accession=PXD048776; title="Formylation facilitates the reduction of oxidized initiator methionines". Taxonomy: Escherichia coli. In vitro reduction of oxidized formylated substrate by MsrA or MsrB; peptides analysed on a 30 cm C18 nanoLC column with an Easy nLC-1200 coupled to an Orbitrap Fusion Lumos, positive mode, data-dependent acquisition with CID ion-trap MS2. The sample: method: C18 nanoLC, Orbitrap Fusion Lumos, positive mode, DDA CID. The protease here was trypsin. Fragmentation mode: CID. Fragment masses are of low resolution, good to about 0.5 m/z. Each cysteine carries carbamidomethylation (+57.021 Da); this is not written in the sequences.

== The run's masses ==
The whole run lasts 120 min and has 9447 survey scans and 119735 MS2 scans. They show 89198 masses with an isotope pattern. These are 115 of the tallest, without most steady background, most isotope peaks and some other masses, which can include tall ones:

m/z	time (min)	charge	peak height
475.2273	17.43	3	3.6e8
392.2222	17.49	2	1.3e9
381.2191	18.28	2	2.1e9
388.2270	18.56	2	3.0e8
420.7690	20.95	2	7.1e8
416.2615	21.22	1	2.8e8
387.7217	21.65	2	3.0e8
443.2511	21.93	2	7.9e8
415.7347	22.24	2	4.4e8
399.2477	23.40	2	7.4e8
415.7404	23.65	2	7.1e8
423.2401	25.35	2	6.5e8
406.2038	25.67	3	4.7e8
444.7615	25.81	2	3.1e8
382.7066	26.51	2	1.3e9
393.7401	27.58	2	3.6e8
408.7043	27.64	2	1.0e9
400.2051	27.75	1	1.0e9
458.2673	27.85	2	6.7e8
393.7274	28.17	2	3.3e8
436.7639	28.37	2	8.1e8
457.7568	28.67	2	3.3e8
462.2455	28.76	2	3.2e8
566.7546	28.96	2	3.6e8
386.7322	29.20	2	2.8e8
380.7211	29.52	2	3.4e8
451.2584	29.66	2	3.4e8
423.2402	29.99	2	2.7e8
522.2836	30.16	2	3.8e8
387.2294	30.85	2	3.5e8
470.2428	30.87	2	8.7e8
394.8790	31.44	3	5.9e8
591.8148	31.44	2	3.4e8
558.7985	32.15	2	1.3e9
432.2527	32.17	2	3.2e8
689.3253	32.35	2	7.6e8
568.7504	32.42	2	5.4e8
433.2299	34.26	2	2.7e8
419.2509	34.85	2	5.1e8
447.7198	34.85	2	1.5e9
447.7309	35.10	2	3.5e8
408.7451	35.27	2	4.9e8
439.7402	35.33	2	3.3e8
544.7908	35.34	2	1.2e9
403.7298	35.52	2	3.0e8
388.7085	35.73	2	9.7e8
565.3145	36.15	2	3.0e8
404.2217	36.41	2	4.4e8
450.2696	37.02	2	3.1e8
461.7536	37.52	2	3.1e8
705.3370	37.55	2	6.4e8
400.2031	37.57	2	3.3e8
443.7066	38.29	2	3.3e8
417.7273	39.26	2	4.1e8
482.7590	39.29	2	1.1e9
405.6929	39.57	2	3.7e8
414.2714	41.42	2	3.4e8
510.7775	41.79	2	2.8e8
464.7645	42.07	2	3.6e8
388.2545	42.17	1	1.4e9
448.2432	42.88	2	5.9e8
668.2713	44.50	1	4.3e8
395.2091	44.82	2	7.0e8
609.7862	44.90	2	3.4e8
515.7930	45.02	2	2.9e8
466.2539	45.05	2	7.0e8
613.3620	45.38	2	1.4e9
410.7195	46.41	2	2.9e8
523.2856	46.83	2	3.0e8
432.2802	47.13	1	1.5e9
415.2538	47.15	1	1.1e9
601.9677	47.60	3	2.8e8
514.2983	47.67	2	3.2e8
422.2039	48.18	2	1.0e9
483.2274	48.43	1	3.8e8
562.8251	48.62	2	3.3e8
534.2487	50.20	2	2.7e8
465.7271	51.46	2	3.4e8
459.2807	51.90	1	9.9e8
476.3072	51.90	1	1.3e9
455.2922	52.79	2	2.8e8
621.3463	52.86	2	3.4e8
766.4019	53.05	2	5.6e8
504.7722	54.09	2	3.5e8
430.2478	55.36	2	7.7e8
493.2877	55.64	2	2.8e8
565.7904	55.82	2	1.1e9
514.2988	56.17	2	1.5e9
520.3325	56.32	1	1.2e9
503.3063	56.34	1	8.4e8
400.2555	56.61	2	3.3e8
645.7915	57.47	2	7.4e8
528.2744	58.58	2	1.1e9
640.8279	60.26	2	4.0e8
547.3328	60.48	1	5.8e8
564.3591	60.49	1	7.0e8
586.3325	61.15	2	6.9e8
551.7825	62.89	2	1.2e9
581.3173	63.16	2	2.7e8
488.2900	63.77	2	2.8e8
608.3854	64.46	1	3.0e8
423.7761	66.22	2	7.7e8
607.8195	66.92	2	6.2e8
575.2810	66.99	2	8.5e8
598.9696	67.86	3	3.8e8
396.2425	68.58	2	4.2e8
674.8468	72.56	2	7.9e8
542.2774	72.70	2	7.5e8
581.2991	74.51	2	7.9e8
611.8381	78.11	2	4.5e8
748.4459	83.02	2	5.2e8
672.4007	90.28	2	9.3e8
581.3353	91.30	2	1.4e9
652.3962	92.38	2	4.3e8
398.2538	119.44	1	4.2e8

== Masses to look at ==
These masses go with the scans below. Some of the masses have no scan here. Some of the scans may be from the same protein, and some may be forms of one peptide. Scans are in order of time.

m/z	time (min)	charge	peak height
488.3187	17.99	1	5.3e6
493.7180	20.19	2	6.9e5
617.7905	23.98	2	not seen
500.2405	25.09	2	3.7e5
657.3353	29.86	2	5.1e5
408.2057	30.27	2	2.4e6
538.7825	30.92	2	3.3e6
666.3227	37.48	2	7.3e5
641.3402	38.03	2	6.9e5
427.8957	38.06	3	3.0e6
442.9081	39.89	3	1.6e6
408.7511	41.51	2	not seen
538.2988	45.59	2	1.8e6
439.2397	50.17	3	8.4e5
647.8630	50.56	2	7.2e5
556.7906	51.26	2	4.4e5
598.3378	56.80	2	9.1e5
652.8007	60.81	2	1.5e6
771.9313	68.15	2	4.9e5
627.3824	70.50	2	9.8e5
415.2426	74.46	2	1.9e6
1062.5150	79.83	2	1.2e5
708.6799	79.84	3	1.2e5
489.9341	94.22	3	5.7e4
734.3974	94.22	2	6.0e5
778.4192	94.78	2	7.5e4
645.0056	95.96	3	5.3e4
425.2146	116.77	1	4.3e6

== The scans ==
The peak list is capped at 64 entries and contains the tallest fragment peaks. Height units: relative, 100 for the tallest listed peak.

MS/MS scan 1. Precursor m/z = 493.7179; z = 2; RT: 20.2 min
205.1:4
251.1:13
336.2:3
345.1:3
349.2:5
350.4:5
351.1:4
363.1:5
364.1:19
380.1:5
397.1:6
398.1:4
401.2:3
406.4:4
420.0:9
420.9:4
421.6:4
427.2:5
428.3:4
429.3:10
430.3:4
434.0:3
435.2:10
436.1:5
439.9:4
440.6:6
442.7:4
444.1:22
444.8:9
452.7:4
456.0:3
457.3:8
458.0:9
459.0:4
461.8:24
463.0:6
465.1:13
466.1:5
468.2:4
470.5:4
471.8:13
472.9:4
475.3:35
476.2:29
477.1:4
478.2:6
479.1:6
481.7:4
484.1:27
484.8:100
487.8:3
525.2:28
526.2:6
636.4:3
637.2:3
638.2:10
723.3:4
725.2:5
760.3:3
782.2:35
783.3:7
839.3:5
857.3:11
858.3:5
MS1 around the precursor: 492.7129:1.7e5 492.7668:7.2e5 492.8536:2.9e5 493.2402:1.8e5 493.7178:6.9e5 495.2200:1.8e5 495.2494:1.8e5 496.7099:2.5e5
Candidates:
1) GM[+15.9949]GSLGAM[+31.9898]SK, probable, 90%
Protein: Inosine-5'-monophosphate dehydrogenase (guaB, P0ADG8)
Assigned peaks:
- 205.1: b2
- 349.2: b4
- 380.1: y3-NH3
- 397.1: y3
- 444.1: b5-H2O
- 465.1: y9++
- 468.2: y4
- 484.8: prec-H2O++
- 525.2: y5
- 526.2: y5 M+1
- 638.2: y6
- 725.2: y7
- 782.2: y8
- 783.3: y8 M+1

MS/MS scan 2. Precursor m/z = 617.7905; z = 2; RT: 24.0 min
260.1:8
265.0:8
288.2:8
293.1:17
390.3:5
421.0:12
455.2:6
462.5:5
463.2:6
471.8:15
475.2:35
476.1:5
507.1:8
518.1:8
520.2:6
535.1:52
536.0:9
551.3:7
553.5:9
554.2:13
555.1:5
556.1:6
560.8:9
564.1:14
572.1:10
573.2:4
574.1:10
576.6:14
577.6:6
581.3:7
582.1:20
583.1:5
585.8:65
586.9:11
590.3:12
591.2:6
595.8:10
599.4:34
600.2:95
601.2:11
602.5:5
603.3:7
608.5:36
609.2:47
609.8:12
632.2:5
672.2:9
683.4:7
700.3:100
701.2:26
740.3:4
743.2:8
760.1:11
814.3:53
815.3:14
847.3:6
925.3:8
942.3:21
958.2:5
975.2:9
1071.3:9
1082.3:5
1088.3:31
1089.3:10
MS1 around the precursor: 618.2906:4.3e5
Candidates:
1) M[+31.9898]EQNPQSQLK, probable, 90%
Protein: RNA polymerase sigma factor RpoD (rpoD, P00579)
Assigned peaks:
- 260.1: y2
- 265.0: a2
- 293.1: b2 or y5-H2O++
- 421.0: b3
- 471.8: y8++
- 475.2: y4
- 476.1: y4 M+1
- 507.1: a4
- 518.1: b4-NH3
- 535.1: b4
- 536.0: b4 M+1
- 603.3: y5
- 608.5: prec-H2O++
- 632.2: b5
- 700.3: y6
- 701.2: y6 M+1
- 743.2: b6-NH3
- 760.1: b6
- 814.3: y7
- 815.3: y7 M+1
- 847.3: b7
- 925.3: y8-NH3
- 942.3: y8
- 958.2: b8-NH3
- 975.2: b8
- 1071.3: b9-NH3 or y9
- 1088.3: b9
- 1089.3: b9 M+1

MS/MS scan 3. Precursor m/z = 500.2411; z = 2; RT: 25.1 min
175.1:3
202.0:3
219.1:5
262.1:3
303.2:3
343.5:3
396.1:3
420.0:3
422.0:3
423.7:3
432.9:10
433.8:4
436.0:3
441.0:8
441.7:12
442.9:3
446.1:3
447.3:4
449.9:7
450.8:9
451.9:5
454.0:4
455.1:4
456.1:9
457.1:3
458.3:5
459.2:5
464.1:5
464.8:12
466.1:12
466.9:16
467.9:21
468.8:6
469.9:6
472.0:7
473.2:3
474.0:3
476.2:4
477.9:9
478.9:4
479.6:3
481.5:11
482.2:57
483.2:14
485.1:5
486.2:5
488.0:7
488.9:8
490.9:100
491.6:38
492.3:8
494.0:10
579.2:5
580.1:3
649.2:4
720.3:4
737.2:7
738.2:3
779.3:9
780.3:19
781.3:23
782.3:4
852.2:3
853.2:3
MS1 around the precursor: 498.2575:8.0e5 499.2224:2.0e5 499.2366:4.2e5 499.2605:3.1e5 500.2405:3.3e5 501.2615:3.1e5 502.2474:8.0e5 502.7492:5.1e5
Candidates:
1) M[+15.9949]NGTIYQR at M+1, possible, 50%
2) none of these, possible, 50%
Protein: Inner membrane protein YjcH (yjcH, P0AF54), if the peptide is right
Assigned peaks:
- 175.1: y1
- 262.1: b2
- 303.2: y2
- 466.1: y3
- 490.9: prec-H2O++
- 491.6: prec-NH3++
- 579.2: y4
- 580.1: y4 M+1

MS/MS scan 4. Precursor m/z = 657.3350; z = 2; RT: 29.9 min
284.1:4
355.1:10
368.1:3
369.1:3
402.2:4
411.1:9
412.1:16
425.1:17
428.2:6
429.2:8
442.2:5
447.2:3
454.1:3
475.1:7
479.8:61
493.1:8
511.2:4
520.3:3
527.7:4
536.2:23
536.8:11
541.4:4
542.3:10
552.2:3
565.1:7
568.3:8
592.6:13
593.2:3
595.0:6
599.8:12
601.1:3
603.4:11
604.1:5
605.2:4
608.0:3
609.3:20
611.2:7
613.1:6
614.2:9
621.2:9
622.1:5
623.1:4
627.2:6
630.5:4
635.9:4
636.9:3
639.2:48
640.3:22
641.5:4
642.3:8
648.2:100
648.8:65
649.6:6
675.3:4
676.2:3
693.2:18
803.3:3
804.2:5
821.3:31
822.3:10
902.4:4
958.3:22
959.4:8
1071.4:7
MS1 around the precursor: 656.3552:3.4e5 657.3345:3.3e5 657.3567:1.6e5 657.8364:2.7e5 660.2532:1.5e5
Candidates:
1) EIIHQQM[+31.9898]GGLR, probable, 90%
Protein: Inosine-5'-monophosphate dehydrogenase (guaB, P0ADG8)
Assigned peaks:
- 402.2: y4
- 411.1: y7++
- 475.1: b4-H2O
- 479.8: y8++
- 493.1: b4
- 536.2: y9++
- 565.1: y5
- 592.6: y10++
- 604.1: b5-NH3
- 621.2: b5
- 622.1: b5 M+1
- 648.2: prec-H2O++
- 675.3: y6-H2O
- 693.2: y6
- 803.3: y7-H2O
- 804.2: y7-NH3
- 821.3: y7
- 822.3: y7 M+1
- 958.3: y8
- 959.4: y8 M+1
- 1071.4: y9

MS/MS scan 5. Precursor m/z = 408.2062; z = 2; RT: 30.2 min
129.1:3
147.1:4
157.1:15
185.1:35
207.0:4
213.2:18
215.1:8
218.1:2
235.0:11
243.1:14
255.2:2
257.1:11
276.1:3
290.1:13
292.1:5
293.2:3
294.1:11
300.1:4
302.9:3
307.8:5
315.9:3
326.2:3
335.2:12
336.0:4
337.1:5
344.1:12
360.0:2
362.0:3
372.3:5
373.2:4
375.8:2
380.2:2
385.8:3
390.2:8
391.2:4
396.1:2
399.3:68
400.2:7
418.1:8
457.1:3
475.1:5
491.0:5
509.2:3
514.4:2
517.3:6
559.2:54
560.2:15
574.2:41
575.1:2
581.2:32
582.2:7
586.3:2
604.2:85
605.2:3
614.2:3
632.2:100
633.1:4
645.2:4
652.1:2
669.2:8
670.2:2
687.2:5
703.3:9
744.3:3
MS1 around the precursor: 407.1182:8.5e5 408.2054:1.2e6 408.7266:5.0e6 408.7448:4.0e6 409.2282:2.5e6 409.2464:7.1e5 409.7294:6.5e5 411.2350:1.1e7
Candidates:
1) AGQPWEK, probable, 95%
Protein: Oxaloacetate tautomerase YcgM (ycgM, P76004)
Assigned peaks:
- 147.1: y1
- 257.1: b3
- 276.1: y2
- 337.1: b4-NH3
- 344.1: y5++
- 399.3: prec-H2O++
- 559.2: y4
- 560.2: y4 M+1
- 652.1: b6-NH3
- 687.2: y5
- 744.3: y6

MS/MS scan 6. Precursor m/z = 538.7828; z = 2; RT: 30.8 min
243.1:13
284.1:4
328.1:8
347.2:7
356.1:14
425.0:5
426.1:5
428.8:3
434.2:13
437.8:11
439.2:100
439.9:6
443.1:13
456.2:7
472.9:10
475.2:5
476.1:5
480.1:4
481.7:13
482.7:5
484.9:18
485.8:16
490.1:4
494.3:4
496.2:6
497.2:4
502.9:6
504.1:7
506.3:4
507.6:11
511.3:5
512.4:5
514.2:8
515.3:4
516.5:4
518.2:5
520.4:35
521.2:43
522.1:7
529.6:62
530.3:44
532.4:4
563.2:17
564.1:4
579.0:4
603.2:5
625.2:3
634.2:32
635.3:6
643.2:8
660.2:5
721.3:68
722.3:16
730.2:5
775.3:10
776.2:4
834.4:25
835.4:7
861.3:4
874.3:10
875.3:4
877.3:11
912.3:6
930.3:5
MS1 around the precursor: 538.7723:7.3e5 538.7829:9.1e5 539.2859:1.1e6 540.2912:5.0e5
Candidates:
1) GGQLSAESSIK, confident, 99%
Protein: Xanthine dehydrogenase molybdenum-binding subunit (xdhA, Q8X6C7)
Assigned peaks:
- 243.1: b3
- 328.1: a4
- 347.2: y3
- 356.1: b4
- 434.2: y4
- 443.1: b5
- 472.9: y9-H2O++
- 481.7: y9++
- 496.2: b6-H2O
- 514.2: b6
- 529.6: prec-H2O++
- 563.2: y5
- 564.1: y5 M+1
- 625.2: b7-H2O
- 634.2: y6
- 635.3: y6 M+1
- 643.2: b7
- 721.3: y7
- 722.3: y7 M+1
- 730.2: b8
- 834.4: y8
- 835.4: y8 M+1
- 930.3: b10

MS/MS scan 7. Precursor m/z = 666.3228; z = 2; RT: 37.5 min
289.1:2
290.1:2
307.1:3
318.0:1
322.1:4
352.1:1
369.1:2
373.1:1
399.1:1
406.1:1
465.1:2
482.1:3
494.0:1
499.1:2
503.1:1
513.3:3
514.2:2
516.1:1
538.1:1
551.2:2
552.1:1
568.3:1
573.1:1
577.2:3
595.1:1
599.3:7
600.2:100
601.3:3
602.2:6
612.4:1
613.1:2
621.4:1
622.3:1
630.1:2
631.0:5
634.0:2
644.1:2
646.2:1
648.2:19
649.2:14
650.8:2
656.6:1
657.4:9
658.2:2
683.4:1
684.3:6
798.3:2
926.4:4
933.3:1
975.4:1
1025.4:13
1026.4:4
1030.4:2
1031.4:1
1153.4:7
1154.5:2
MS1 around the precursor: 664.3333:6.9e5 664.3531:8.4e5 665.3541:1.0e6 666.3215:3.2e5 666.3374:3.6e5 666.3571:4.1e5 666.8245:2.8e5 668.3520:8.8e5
Candidates:
1) RIEDGINQVQC, confident, 99%
Protein: RNA polymerase sigma factor RpoD (rpoD, P00579)
Assigned peaks:
- 289.1: y2-H2O
- 307.1: y2
- 513.3: b9++
- 577.2: b10++
- 648.2: y5
- 657.4: prec-H2O++
- 684.3: b6
- 926.4: b8
- 1025.4: b9
- 1026.4: b9 M+1
- 1153.4: b10
- 1154.5: b10 M+1

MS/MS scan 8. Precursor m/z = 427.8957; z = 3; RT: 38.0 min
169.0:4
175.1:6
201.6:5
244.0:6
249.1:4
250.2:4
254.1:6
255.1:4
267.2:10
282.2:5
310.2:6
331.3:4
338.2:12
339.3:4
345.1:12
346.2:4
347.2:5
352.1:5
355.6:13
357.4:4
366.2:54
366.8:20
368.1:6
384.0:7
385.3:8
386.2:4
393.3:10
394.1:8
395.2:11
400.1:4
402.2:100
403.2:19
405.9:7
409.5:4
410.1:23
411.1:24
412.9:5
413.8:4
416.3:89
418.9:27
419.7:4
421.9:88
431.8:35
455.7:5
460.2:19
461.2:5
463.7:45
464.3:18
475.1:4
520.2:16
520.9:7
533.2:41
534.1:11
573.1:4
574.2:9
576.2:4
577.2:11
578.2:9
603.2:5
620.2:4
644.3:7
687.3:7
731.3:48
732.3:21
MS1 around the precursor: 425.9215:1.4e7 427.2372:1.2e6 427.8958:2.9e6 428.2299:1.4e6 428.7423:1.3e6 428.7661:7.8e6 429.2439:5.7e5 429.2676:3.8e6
Against scan 4, this peptide measures about 31.99 Da lighter. Recurring here: that scan's y4. Moved by the same mass, divided by the ion's charge: that scan's y5 to 533.2, y7++ to 395.2, y8++ to 463.7, y9++ to 520.2.
Candidates:
1) EIIHQQMGGLR, confident, 99%
Protein: Inosine-5'-monophosphate dehydrogenase (guaB, P0ADG8)
Assigned peaks:
- 175.1: y1
- 267.2: y5++
- 331.3: y6++
- 338.2: b3-H2O
- 345.1: y3
- 366.2: b6-H2O++
- 395.2: y7++
- 402.2: y4
- 403.2: y4 M+1
- 421.9: prec-H2O+++
- 431.8: b7-H2O++
- 460.2: b8-H2O++
- 463.7: y8++
- 520.2: y9++
- 533.2: y5
- 534.1: y5 M+1
- 577.2: y10++

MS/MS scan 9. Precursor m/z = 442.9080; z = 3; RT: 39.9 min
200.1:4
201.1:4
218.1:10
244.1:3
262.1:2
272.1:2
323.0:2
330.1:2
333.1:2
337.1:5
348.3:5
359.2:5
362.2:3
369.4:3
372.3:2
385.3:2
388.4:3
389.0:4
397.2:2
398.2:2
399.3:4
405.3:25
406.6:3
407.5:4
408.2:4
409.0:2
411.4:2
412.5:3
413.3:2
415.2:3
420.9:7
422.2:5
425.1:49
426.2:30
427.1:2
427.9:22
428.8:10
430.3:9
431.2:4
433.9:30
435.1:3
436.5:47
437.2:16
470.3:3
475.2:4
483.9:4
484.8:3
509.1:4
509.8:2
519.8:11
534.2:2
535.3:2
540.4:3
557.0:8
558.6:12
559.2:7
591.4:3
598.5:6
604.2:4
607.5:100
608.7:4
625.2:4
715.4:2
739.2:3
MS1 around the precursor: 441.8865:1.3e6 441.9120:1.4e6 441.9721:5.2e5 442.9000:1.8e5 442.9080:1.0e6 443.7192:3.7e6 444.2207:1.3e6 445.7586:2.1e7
Candidates:
1) IPVHM[+31.9898]IETINK, probable, 90%
Protein: RNA polymerase sigma factor RpoD (rpoD, P00579)
Assigned peaks:
- 405.3: y10+++
- 437.2: prec-H2O+++
- 475.2: y4
- 558.6: y9++
- 607.5: y10++

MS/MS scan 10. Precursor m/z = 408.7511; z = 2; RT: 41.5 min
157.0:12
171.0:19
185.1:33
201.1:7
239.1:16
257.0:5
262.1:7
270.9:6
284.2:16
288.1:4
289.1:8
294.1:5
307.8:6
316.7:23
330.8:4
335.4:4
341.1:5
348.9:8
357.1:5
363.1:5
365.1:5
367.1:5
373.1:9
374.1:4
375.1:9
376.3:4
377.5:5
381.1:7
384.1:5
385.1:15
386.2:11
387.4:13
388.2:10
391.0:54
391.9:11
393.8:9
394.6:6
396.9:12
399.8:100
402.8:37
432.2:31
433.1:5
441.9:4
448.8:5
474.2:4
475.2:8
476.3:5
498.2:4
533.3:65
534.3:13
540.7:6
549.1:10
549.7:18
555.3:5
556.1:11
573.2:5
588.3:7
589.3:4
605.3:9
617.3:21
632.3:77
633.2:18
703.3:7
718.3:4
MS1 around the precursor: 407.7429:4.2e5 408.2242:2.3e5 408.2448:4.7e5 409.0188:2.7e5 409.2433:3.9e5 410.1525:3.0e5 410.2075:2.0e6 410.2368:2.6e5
Candidates:
1) LAVTGLSR, confident, 99%
Protein: Ras-like GTPase YcjX (ycjX, P76046)
Assigned peaks:
- 157.0: a2 or y1-H2O
- 185.1: b2
- 262.1: y2
- 284.2: b3
- 316.7: y6++
- 367.1: b4-H2O
- 375.1: y3
- 385.1: b4
- 399.8: prec-H2O++
- 432.2: y4
- 433.1: y4 M+1
- 533.3: y5
- 534.3: y5 M+1
- 555.3: b6
- 632.3: y6
- 633.2: y6 M+1
- 703.3: y7

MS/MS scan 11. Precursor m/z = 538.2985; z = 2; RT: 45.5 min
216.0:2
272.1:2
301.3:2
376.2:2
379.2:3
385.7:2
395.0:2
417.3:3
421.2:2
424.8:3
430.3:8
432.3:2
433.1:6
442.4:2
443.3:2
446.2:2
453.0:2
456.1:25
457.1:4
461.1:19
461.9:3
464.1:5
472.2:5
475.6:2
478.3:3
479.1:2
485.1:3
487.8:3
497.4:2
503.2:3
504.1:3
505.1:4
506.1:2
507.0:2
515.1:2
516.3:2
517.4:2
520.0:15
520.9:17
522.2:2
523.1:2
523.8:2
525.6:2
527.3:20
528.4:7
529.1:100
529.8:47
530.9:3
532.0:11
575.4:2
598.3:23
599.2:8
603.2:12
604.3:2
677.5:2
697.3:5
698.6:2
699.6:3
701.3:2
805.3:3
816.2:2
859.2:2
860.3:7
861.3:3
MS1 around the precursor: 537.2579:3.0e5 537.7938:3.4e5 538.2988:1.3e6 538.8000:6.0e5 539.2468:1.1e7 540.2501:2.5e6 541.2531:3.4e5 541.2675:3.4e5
Candidates:
1) QSYVAAPALR, confident, 98%
Protein: Xanthine dehydrogenase molybdenum-binding subunit (xdhA, Q8X6C7)
Assigned peaks:
- 379.2: b3
- 456.1: y4
- 457.1: y4 M+1
- 461.1: b4-NH3
- 461.9: b4-NH3 M+1
- 478.3: b4
- 527.3: y5
- 528.4: y5 M+1
- 529.1: prec-H2O++
- 532.0: b5-NH3
- 598.3: y6
- 599.2: y6 M+1
- 603.2: b6-NH3
- 604.3: b6-NH3 M+1
- 697.3: y7
- 860.3: y8
- 861.3: y8 M+1

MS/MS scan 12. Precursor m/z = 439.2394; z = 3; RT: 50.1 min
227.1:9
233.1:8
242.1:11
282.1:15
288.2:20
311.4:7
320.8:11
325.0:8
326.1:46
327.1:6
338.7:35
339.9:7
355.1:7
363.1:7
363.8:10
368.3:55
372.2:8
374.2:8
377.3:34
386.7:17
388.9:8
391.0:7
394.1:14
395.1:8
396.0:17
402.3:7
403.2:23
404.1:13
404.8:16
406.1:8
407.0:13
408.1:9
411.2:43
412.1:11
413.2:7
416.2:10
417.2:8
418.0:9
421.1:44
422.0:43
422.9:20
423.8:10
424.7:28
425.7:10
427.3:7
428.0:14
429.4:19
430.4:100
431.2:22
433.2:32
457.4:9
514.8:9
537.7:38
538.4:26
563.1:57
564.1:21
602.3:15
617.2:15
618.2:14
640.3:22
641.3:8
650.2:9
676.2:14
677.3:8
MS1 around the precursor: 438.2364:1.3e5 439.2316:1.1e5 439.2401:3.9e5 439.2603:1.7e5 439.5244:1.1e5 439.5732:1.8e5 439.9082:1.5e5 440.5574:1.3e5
Candidates:
1) IKPETALCDLR, confident, 99%
Protein: Oxaloacetate tautomerase YcgM (ycgM, P76004)
Assigned peaks:
- 242.1: b2
- 288.2: y2
- 320.8: b6++
- 338.7: y5++
- 368.3: b7-H2O++
- 374.2: y6++
- 377.3: b7++
- 403.2: y3
- 424.7: y7++
- 433.2: prec-H2O+++
- 457.4: b8++
- 514.8: b9++
- 537.7: y9++
- 563.1: y4
- 564.1: y4 M+1
- 640.3: b6
- 641.3: b6 M+1
- 676.2: y5
- 677.3: y5 M+1

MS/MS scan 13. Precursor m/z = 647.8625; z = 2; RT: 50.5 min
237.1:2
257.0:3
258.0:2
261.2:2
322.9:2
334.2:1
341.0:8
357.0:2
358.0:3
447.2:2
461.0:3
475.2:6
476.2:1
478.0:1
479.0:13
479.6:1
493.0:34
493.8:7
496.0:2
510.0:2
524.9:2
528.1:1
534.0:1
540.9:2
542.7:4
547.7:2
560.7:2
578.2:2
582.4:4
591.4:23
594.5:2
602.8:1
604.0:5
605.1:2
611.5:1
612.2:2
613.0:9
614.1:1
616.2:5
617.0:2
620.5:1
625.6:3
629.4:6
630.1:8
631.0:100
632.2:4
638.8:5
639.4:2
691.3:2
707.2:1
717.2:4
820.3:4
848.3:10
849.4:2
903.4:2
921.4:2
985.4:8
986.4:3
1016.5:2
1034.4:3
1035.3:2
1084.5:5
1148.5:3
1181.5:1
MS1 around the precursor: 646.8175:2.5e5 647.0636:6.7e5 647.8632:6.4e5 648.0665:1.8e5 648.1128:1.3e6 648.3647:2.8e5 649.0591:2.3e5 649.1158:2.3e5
Relative to scan 9, this peptide measures about 31.99 Da lighter. Shared peaks include that scan's y4. Moved by the same mass, divided by the ion's charge: scan 9's y9++ to 542.7, y10++ to 591.4.
Candidates:
1) IPVHMIETINK, confident, 99%
Protein: RNA polymerase sigma factor RpoD (rpoD, P00579)
Assigned peaks:
- 475.2: y4
- 476.2: y4 M+1
- 493.0: y8++
- 542.7: y9++
- 578.2: b5
- 591.4: y10++
- 638.8: prec-H2O++
- 691.3: b6
- 717.2: y6
- 820.3: b7
- 848.3: y7
- 849.4: y7 M+1
- 921.4: b8
- 985.4: y8
- 986.4: y8 M+1
- 1016.5: b9-H2O
- 1034.4: b9
- 1035.3: b9 M+1
- 1084.5: y9
- 1148.5: b10

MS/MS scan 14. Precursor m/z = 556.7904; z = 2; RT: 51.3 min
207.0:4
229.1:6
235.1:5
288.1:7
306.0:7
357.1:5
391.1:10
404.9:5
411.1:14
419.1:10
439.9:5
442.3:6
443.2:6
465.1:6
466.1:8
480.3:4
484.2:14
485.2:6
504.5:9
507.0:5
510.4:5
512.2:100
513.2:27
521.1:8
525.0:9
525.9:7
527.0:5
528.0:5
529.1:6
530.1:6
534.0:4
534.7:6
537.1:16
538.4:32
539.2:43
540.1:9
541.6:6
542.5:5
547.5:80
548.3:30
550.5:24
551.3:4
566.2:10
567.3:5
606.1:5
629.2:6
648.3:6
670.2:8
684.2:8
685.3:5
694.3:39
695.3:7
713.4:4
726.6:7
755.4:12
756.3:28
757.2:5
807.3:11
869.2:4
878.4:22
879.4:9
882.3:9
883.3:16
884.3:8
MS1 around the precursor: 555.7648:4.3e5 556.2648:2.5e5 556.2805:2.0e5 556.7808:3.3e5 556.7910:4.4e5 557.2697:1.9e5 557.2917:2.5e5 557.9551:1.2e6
Candidates:
1) FSAIQTNGFK, confident, 98%
Protein: Cold shock-like protein CspE (cspE, P0A974)
Assigned peaks:
- 207.0: a2
- 235.1: b2
- 288.1: b3-H2O
- 306.0: b3
- 391.1: a4
- 419.1: b4
- 465.1: y4
- 547.5: prec-H2O++
- 566.2: y5
- 567.3: y5 M+1
- 648.3: b6
- 694.3: y6
- 695.3: y6 M+1
- 807.3: y7
- 878.4: y8
- 879.4: y8 M+1

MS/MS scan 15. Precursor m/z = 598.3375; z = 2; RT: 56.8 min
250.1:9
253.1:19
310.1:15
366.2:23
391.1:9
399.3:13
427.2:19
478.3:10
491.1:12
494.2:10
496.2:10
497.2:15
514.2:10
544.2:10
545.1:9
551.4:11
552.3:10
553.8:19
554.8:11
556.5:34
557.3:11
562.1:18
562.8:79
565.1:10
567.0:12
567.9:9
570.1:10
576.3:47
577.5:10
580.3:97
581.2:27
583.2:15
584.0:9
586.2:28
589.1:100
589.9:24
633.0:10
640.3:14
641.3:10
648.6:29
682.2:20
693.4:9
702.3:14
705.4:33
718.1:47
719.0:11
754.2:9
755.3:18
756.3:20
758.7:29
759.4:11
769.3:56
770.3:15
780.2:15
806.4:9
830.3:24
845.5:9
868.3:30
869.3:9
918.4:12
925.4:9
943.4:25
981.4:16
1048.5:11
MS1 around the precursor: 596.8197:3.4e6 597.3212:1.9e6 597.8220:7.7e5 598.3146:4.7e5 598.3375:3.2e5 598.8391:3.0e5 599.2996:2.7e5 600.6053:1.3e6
Candidates:
1) ITIVSSTQIPH, confident, 99%
Protein: Xanthine dehydrogenase molybdenum-binding subunit (xdhA, Q8X6C7)
Assigned peaks:
- 253.1: y2
- 310.1: b3-H2O
- 366.2: y3
- 399.3: a4
- 427.2: b4
- 491.1: y9++
- 494.2: y4
- 496.2: b5-H2O
- 514.2: b5
- 583.2: b6-H2O
- 589.1: prec-H2O++
- 682.2: y6
- 702.3: b7
- 769.3: y7
- 770.3: y7 M+1
- 830.3: b8
- 868.3: y8
- 869.3: y8 M+1
- 925.4: b9-H2O
- 943.4: b9
- 981.4: y9

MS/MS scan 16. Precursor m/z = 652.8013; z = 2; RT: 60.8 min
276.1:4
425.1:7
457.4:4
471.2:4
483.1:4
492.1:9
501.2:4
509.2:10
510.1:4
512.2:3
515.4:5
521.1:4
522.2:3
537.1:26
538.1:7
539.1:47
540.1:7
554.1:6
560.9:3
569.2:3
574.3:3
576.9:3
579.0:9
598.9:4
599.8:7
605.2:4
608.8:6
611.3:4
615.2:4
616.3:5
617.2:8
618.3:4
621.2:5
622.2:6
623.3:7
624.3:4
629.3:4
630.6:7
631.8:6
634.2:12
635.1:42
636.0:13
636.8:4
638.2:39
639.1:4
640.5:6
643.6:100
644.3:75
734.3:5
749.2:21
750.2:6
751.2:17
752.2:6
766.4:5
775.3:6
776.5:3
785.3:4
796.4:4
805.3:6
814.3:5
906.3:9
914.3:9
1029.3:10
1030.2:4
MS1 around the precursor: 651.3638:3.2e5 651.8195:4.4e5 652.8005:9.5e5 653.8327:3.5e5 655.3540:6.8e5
Candidates:
1) QFDYLVNSM[+31.9898]R, probable, 85%
2) none of these, unlikely, 15%
Protein: RNA polymerase sigma factor RpoD (rpoD, P00579)
Assigned peaks:
- 276.1: b2
- 425.1: y3
- 521.1: y4-H2O
- 537.1: b4-NH3
- 538.1: b4-NH3 M+1
- 539.1: y4
- 540.1: y4 M+1
- 554.1: b4
- 621.2: y5-NH3
- 638.2: y5
- 639.1: y5 M+1
- 643.6: prec-H2O++
- 734.3: y6-NH3
- 749.2: b6-NH3
- 750.2: b6-NH3 M+1
- 751.2: y6
- 752.2: y6 M+1
- 914.3: y7
- 1029.3: y8
- 1030.2: y8 M+1

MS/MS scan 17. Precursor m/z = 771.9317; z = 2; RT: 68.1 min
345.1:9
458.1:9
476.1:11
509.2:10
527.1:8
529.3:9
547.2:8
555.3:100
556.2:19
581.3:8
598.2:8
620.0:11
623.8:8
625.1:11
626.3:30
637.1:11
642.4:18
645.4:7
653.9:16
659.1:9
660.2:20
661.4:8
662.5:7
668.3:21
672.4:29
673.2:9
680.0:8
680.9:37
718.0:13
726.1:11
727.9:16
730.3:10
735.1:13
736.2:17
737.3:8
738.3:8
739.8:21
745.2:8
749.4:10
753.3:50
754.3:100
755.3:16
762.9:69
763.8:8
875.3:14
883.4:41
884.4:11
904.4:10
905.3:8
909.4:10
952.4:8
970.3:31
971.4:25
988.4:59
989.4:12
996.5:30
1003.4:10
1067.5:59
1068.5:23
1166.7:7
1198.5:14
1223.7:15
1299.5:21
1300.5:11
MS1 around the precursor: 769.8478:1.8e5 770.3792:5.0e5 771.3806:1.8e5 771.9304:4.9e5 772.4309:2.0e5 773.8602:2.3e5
Candidates:
1) M[+15.9949]ATGVAINTLPLTPK, confident, 99%
Protein: Xanthine dehydrogenase molybdenum-binding subunit (xdhA, Q8X6C7)
Assigned peaks:
- 345.1: y3
- 458.1: b5-H2O or y4
- 476.1: b5
- 547.2: b6
- 555.3: y5
- 556.2: y5 M+1
- 660.2: b7
- 668.3: y6
- 762.9: prec-H2O++
- 875.3: b9
- 883.4: y8
- 884.4: y8 M+1
- 970.3: b10-H2O
- 988.4: b10
- 989.4: b10 M+1
- 996.5: y9
- 1067.5: y10
- 1068.5: y10 M+1
- 1166.7: y11
- 1198.5: b12
- 1223.7: y12
- 1299.5: b13
- 1300.5: b13 M+1

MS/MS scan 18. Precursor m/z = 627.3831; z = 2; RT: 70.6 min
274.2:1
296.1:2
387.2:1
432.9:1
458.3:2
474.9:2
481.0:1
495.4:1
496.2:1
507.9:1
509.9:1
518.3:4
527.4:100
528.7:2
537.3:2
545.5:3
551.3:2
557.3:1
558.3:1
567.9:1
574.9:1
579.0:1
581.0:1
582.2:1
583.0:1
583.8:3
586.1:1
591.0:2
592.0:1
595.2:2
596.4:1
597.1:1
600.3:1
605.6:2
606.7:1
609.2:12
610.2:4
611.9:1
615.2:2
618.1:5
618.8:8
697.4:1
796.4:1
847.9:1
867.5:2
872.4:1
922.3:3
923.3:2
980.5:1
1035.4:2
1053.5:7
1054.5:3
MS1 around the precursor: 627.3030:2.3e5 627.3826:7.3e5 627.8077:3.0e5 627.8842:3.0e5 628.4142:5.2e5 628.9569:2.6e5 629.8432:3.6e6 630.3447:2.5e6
Candidates:
1) TVPASQIVAIVR, confident, 98%
Protein: Quinone oxidoreductase 2 (qorB, P39315)
Assigned peaks:
- 458.3: y4
- 518.3: y10-H2O++
- 527.4: y10++
- 1035.4: y10-H2O
- 1053.5: y10
- 1054.5: y10 M+1

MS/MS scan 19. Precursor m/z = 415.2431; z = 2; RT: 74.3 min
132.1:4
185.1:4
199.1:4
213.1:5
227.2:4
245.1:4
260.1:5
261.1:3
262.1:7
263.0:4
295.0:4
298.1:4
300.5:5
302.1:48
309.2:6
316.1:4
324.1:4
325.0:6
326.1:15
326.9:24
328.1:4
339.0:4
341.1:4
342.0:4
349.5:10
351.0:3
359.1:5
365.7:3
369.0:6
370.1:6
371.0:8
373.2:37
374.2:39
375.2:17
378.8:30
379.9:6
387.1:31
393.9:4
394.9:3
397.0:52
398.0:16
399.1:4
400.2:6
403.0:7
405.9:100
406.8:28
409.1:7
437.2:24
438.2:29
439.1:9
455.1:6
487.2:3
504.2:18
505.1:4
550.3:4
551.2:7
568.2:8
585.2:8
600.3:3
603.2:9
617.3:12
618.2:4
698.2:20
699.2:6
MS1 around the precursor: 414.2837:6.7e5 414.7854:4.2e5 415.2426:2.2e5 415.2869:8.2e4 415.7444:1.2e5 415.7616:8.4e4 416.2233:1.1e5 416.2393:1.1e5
Candidates:
1) VLLENNK, confident, 98%
Protein: UvrABC system protein B (uvrB, P0A8F9)
Assigned peaks:
- 185.1: a2
- 213.1: b2
- 298.1: a3
- 326.1: b3
- 405.9: prec-H2O++
- 437.2: b4-H2O
- 455.1: b4
- 504.2: y4
- 505.1: y4 M+1
- 551.2: b5-H2O
- 617.3: y5
- 618.2: y5 M+1

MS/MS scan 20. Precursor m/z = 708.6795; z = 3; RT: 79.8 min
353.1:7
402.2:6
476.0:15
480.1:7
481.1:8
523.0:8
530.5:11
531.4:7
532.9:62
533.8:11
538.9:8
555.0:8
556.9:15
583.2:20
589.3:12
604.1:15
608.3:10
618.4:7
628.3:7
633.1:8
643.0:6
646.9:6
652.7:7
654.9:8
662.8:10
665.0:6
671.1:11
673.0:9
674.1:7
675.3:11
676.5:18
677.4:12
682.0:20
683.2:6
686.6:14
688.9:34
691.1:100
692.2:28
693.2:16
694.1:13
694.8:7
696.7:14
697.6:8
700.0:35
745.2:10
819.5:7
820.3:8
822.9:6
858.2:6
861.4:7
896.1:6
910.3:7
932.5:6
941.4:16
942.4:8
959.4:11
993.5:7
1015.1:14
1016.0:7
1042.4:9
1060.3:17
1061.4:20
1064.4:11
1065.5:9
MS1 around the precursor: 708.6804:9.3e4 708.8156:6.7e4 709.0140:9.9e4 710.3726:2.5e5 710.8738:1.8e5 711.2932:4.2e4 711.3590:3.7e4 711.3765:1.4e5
Candidates:
1) VISTQDTDVTPFDPGAFASR, probable, 90%
Protein: Xanthine dehydrogenase molybdenum-binding subunit (xdhA, Q8X6C7)
Assigned peaks:
- 480.1: y4
- 532.9: y10++
- 583.2: y11++
- 608.3: y6
- 633.1: y12++
- 820.3: y8
- 822.9: b16++
- 941.4: b9-H2O
- 959.4: b9
- 1064.4: y10
- 1065.5: y10 M+1

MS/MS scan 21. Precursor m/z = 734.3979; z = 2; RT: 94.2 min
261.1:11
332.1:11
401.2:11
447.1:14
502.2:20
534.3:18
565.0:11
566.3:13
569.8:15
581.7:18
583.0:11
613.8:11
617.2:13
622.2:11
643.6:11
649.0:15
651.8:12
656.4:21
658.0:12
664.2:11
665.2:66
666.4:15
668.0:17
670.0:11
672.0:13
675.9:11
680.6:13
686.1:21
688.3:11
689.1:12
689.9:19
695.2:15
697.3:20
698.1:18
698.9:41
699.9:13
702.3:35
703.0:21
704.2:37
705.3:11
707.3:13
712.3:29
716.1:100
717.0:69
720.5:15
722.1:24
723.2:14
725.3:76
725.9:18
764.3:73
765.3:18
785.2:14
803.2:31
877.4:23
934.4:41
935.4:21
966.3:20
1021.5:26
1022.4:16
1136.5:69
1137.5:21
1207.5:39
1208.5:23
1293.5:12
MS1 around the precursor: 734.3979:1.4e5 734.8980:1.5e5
Candidates:
1) M[+15.9949]LADSGIVYTLLR, confident, 99%
Protein: Quinone oxidoreductase 2 (qorB, P39315)
Assigned peaks:
- 261.1: b2
- 332.1: b3
- 401.2: y3
- 447.1: b4
- 502.2: y4
- 665.2: y5
- 666.4: y5 M+1
- 686.1: b7-H2O
- 704.2: b7
- 705.3: b7 M+1
- 725.3: prec-H2O++
- 764.3: y6
- 765.3: y6 M+1
- 785.2: b8-H2O
- 803.2: b8
- 877.4: y7
- 934.4: y8
- 935.4: y8 M+1
- 966.3: b9
- 1021.5: y9
- 1022.4: y9 M+1
- 1136.5: y10
- 1137.5: y10 M+1
- 1207.5: y11
- 1208.5: y11 M+1
- 1293.5: b12

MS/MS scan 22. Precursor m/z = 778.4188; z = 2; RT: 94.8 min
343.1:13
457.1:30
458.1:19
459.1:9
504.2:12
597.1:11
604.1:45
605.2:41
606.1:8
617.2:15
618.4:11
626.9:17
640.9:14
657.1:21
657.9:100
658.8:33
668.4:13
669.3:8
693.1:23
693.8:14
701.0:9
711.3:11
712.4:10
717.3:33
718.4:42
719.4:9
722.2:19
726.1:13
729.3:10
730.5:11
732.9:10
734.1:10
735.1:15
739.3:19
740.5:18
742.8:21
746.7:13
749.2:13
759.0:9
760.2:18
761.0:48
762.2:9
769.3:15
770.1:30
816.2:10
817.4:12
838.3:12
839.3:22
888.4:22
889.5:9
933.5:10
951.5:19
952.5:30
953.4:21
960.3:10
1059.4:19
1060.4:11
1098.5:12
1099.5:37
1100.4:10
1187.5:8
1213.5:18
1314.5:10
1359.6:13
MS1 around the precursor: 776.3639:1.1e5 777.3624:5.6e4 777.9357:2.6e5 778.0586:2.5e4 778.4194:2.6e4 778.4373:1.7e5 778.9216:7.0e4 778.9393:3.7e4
Candidates:
1) PVATQVDDLLSEIR, probable, 85%
2) none of these, unlikely, 15%
Protein: UvrABC system protein B (uvrB, P0A8F9)
Assigned peaks:
- 504.2: y4
- 617.2: y5
- 711.3: b7
- 730.5: y6
- 769.3: prec-H2O++
- 960.3: y8
- 1059.4: y9
- 1060.4: y9 M+1
- 1187.5: y10
- 1359.6: y12

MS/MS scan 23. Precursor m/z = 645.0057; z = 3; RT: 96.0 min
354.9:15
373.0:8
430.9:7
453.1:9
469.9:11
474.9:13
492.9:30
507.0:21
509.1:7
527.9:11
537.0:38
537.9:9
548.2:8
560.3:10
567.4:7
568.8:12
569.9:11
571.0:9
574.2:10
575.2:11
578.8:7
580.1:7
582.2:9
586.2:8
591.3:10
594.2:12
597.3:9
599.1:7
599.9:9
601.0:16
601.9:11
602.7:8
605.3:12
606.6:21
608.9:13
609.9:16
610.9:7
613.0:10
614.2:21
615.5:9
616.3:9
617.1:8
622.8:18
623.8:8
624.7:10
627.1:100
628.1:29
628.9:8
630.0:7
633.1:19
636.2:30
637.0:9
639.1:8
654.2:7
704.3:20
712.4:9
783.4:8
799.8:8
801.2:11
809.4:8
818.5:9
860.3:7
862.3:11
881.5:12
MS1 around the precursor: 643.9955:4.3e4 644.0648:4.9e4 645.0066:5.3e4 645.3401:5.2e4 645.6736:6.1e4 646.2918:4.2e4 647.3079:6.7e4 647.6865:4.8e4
Candidates: no reliable match

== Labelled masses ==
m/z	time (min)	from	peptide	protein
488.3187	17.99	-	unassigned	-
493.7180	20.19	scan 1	GM[+15.9949]GSLGAM[+31.9898]SK	guaB
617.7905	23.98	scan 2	M[+31.9898]EQNPQSQLK	rpoD
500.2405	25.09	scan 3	M[+15.9949]NGTIYQR at M+1 (uncertain)	yjcH, if the peptide is right
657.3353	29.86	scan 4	EIIHQQM[+31.9898]GGLR	guaB
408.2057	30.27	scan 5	AGQPWEK	ycgM
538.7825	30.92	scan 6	GGQLSAESSIK	xdhA
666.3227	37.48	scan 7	RIEDGINQVQC	rpoD
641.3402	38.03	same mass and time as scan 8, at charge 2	EIIHQQMGGLR	guaB
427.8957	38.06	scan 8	EIIHQQMGGLR	guaB
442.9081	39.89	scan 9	IPVHM[+31.9898]IETINK	rpoD
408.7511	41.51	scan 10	LAVTGLSR	ycjX
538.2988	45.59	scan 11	QSYVAAPALR	xdhA
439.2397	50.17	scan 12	IKPETALCDLR	ycgM
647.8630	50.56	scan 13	IPVHMIETINK	rpoD
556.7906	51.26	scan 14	FSAIQTNGFK	cspE
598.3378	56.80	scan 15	ITIVSSTQIPH	xdhA
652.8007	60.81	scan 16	QFDYLVNSM[+31.9898]R	rpoD
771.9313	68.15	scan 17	M[+15.9949]ATGVAINTLPLTPK	xdhA
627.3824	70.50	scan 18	TVPASQIVAIVR	qorB
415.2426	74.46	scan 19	VLLENNK	uvrB
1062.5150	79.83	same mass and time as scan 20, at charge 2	VISTQDTDVTPFDPGAFASR	xdhA
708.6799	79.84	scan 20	VISTQDTDVTPFDPGAFASR	xdhA
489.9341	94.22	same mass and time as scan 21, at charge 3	M[+15.9949]LADSGIVYTLLR	qorB
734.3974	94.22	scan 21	M[+15.9949]LADSGIVYTLLR	qorB
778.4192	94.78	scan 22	PVATQVDDLLSEIR	uvrB
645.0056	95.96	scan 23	unassigned	-
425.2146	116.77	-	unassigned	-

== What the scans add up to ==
- Scans 1, 4 and 8: 2 peptides of Inosine-5'-monophosphate dehydrogenase (guaB, P0ADG8). These scans cover residues 387-396 and 429-439 of its 488 residues.
- Scans 2, 7, 9, 13 and 16: 4 peptides of RNA polymerase sigma factor RpoD (rpoD, P00579). These scans cover residues 1-10, 122-132, 265-274 and 452-462 of its 613 residues.
- Scans 5 and 12: 2 peptides of Oxaloacetate tautomerase YcgM (ycgM, P76004). These scans cover residues 45-55 and 114-120 of its 219 residues.
- Scans 6, 11, 15, 17 and 20: 5 peptides of Xanthine dehydrogenase molybdenum-binding subunit (xdhA, Q8X6C7). These scans cover residues 199-209, 499-528, 587-597 and 726-740 of its 752 residues.
- Scans 18 and 21: 2 peptides of Quinone oxidoreductase 2 (qorB, P39315). These scans cover residues 22-33 and 124-136 of its 286 residues.
- Scans 19 and 22: 2 peptides of UvrABC system protein B (uvrB, P0A8F9). These scans cover residues 273-279 and 427-440 of its 673 residues.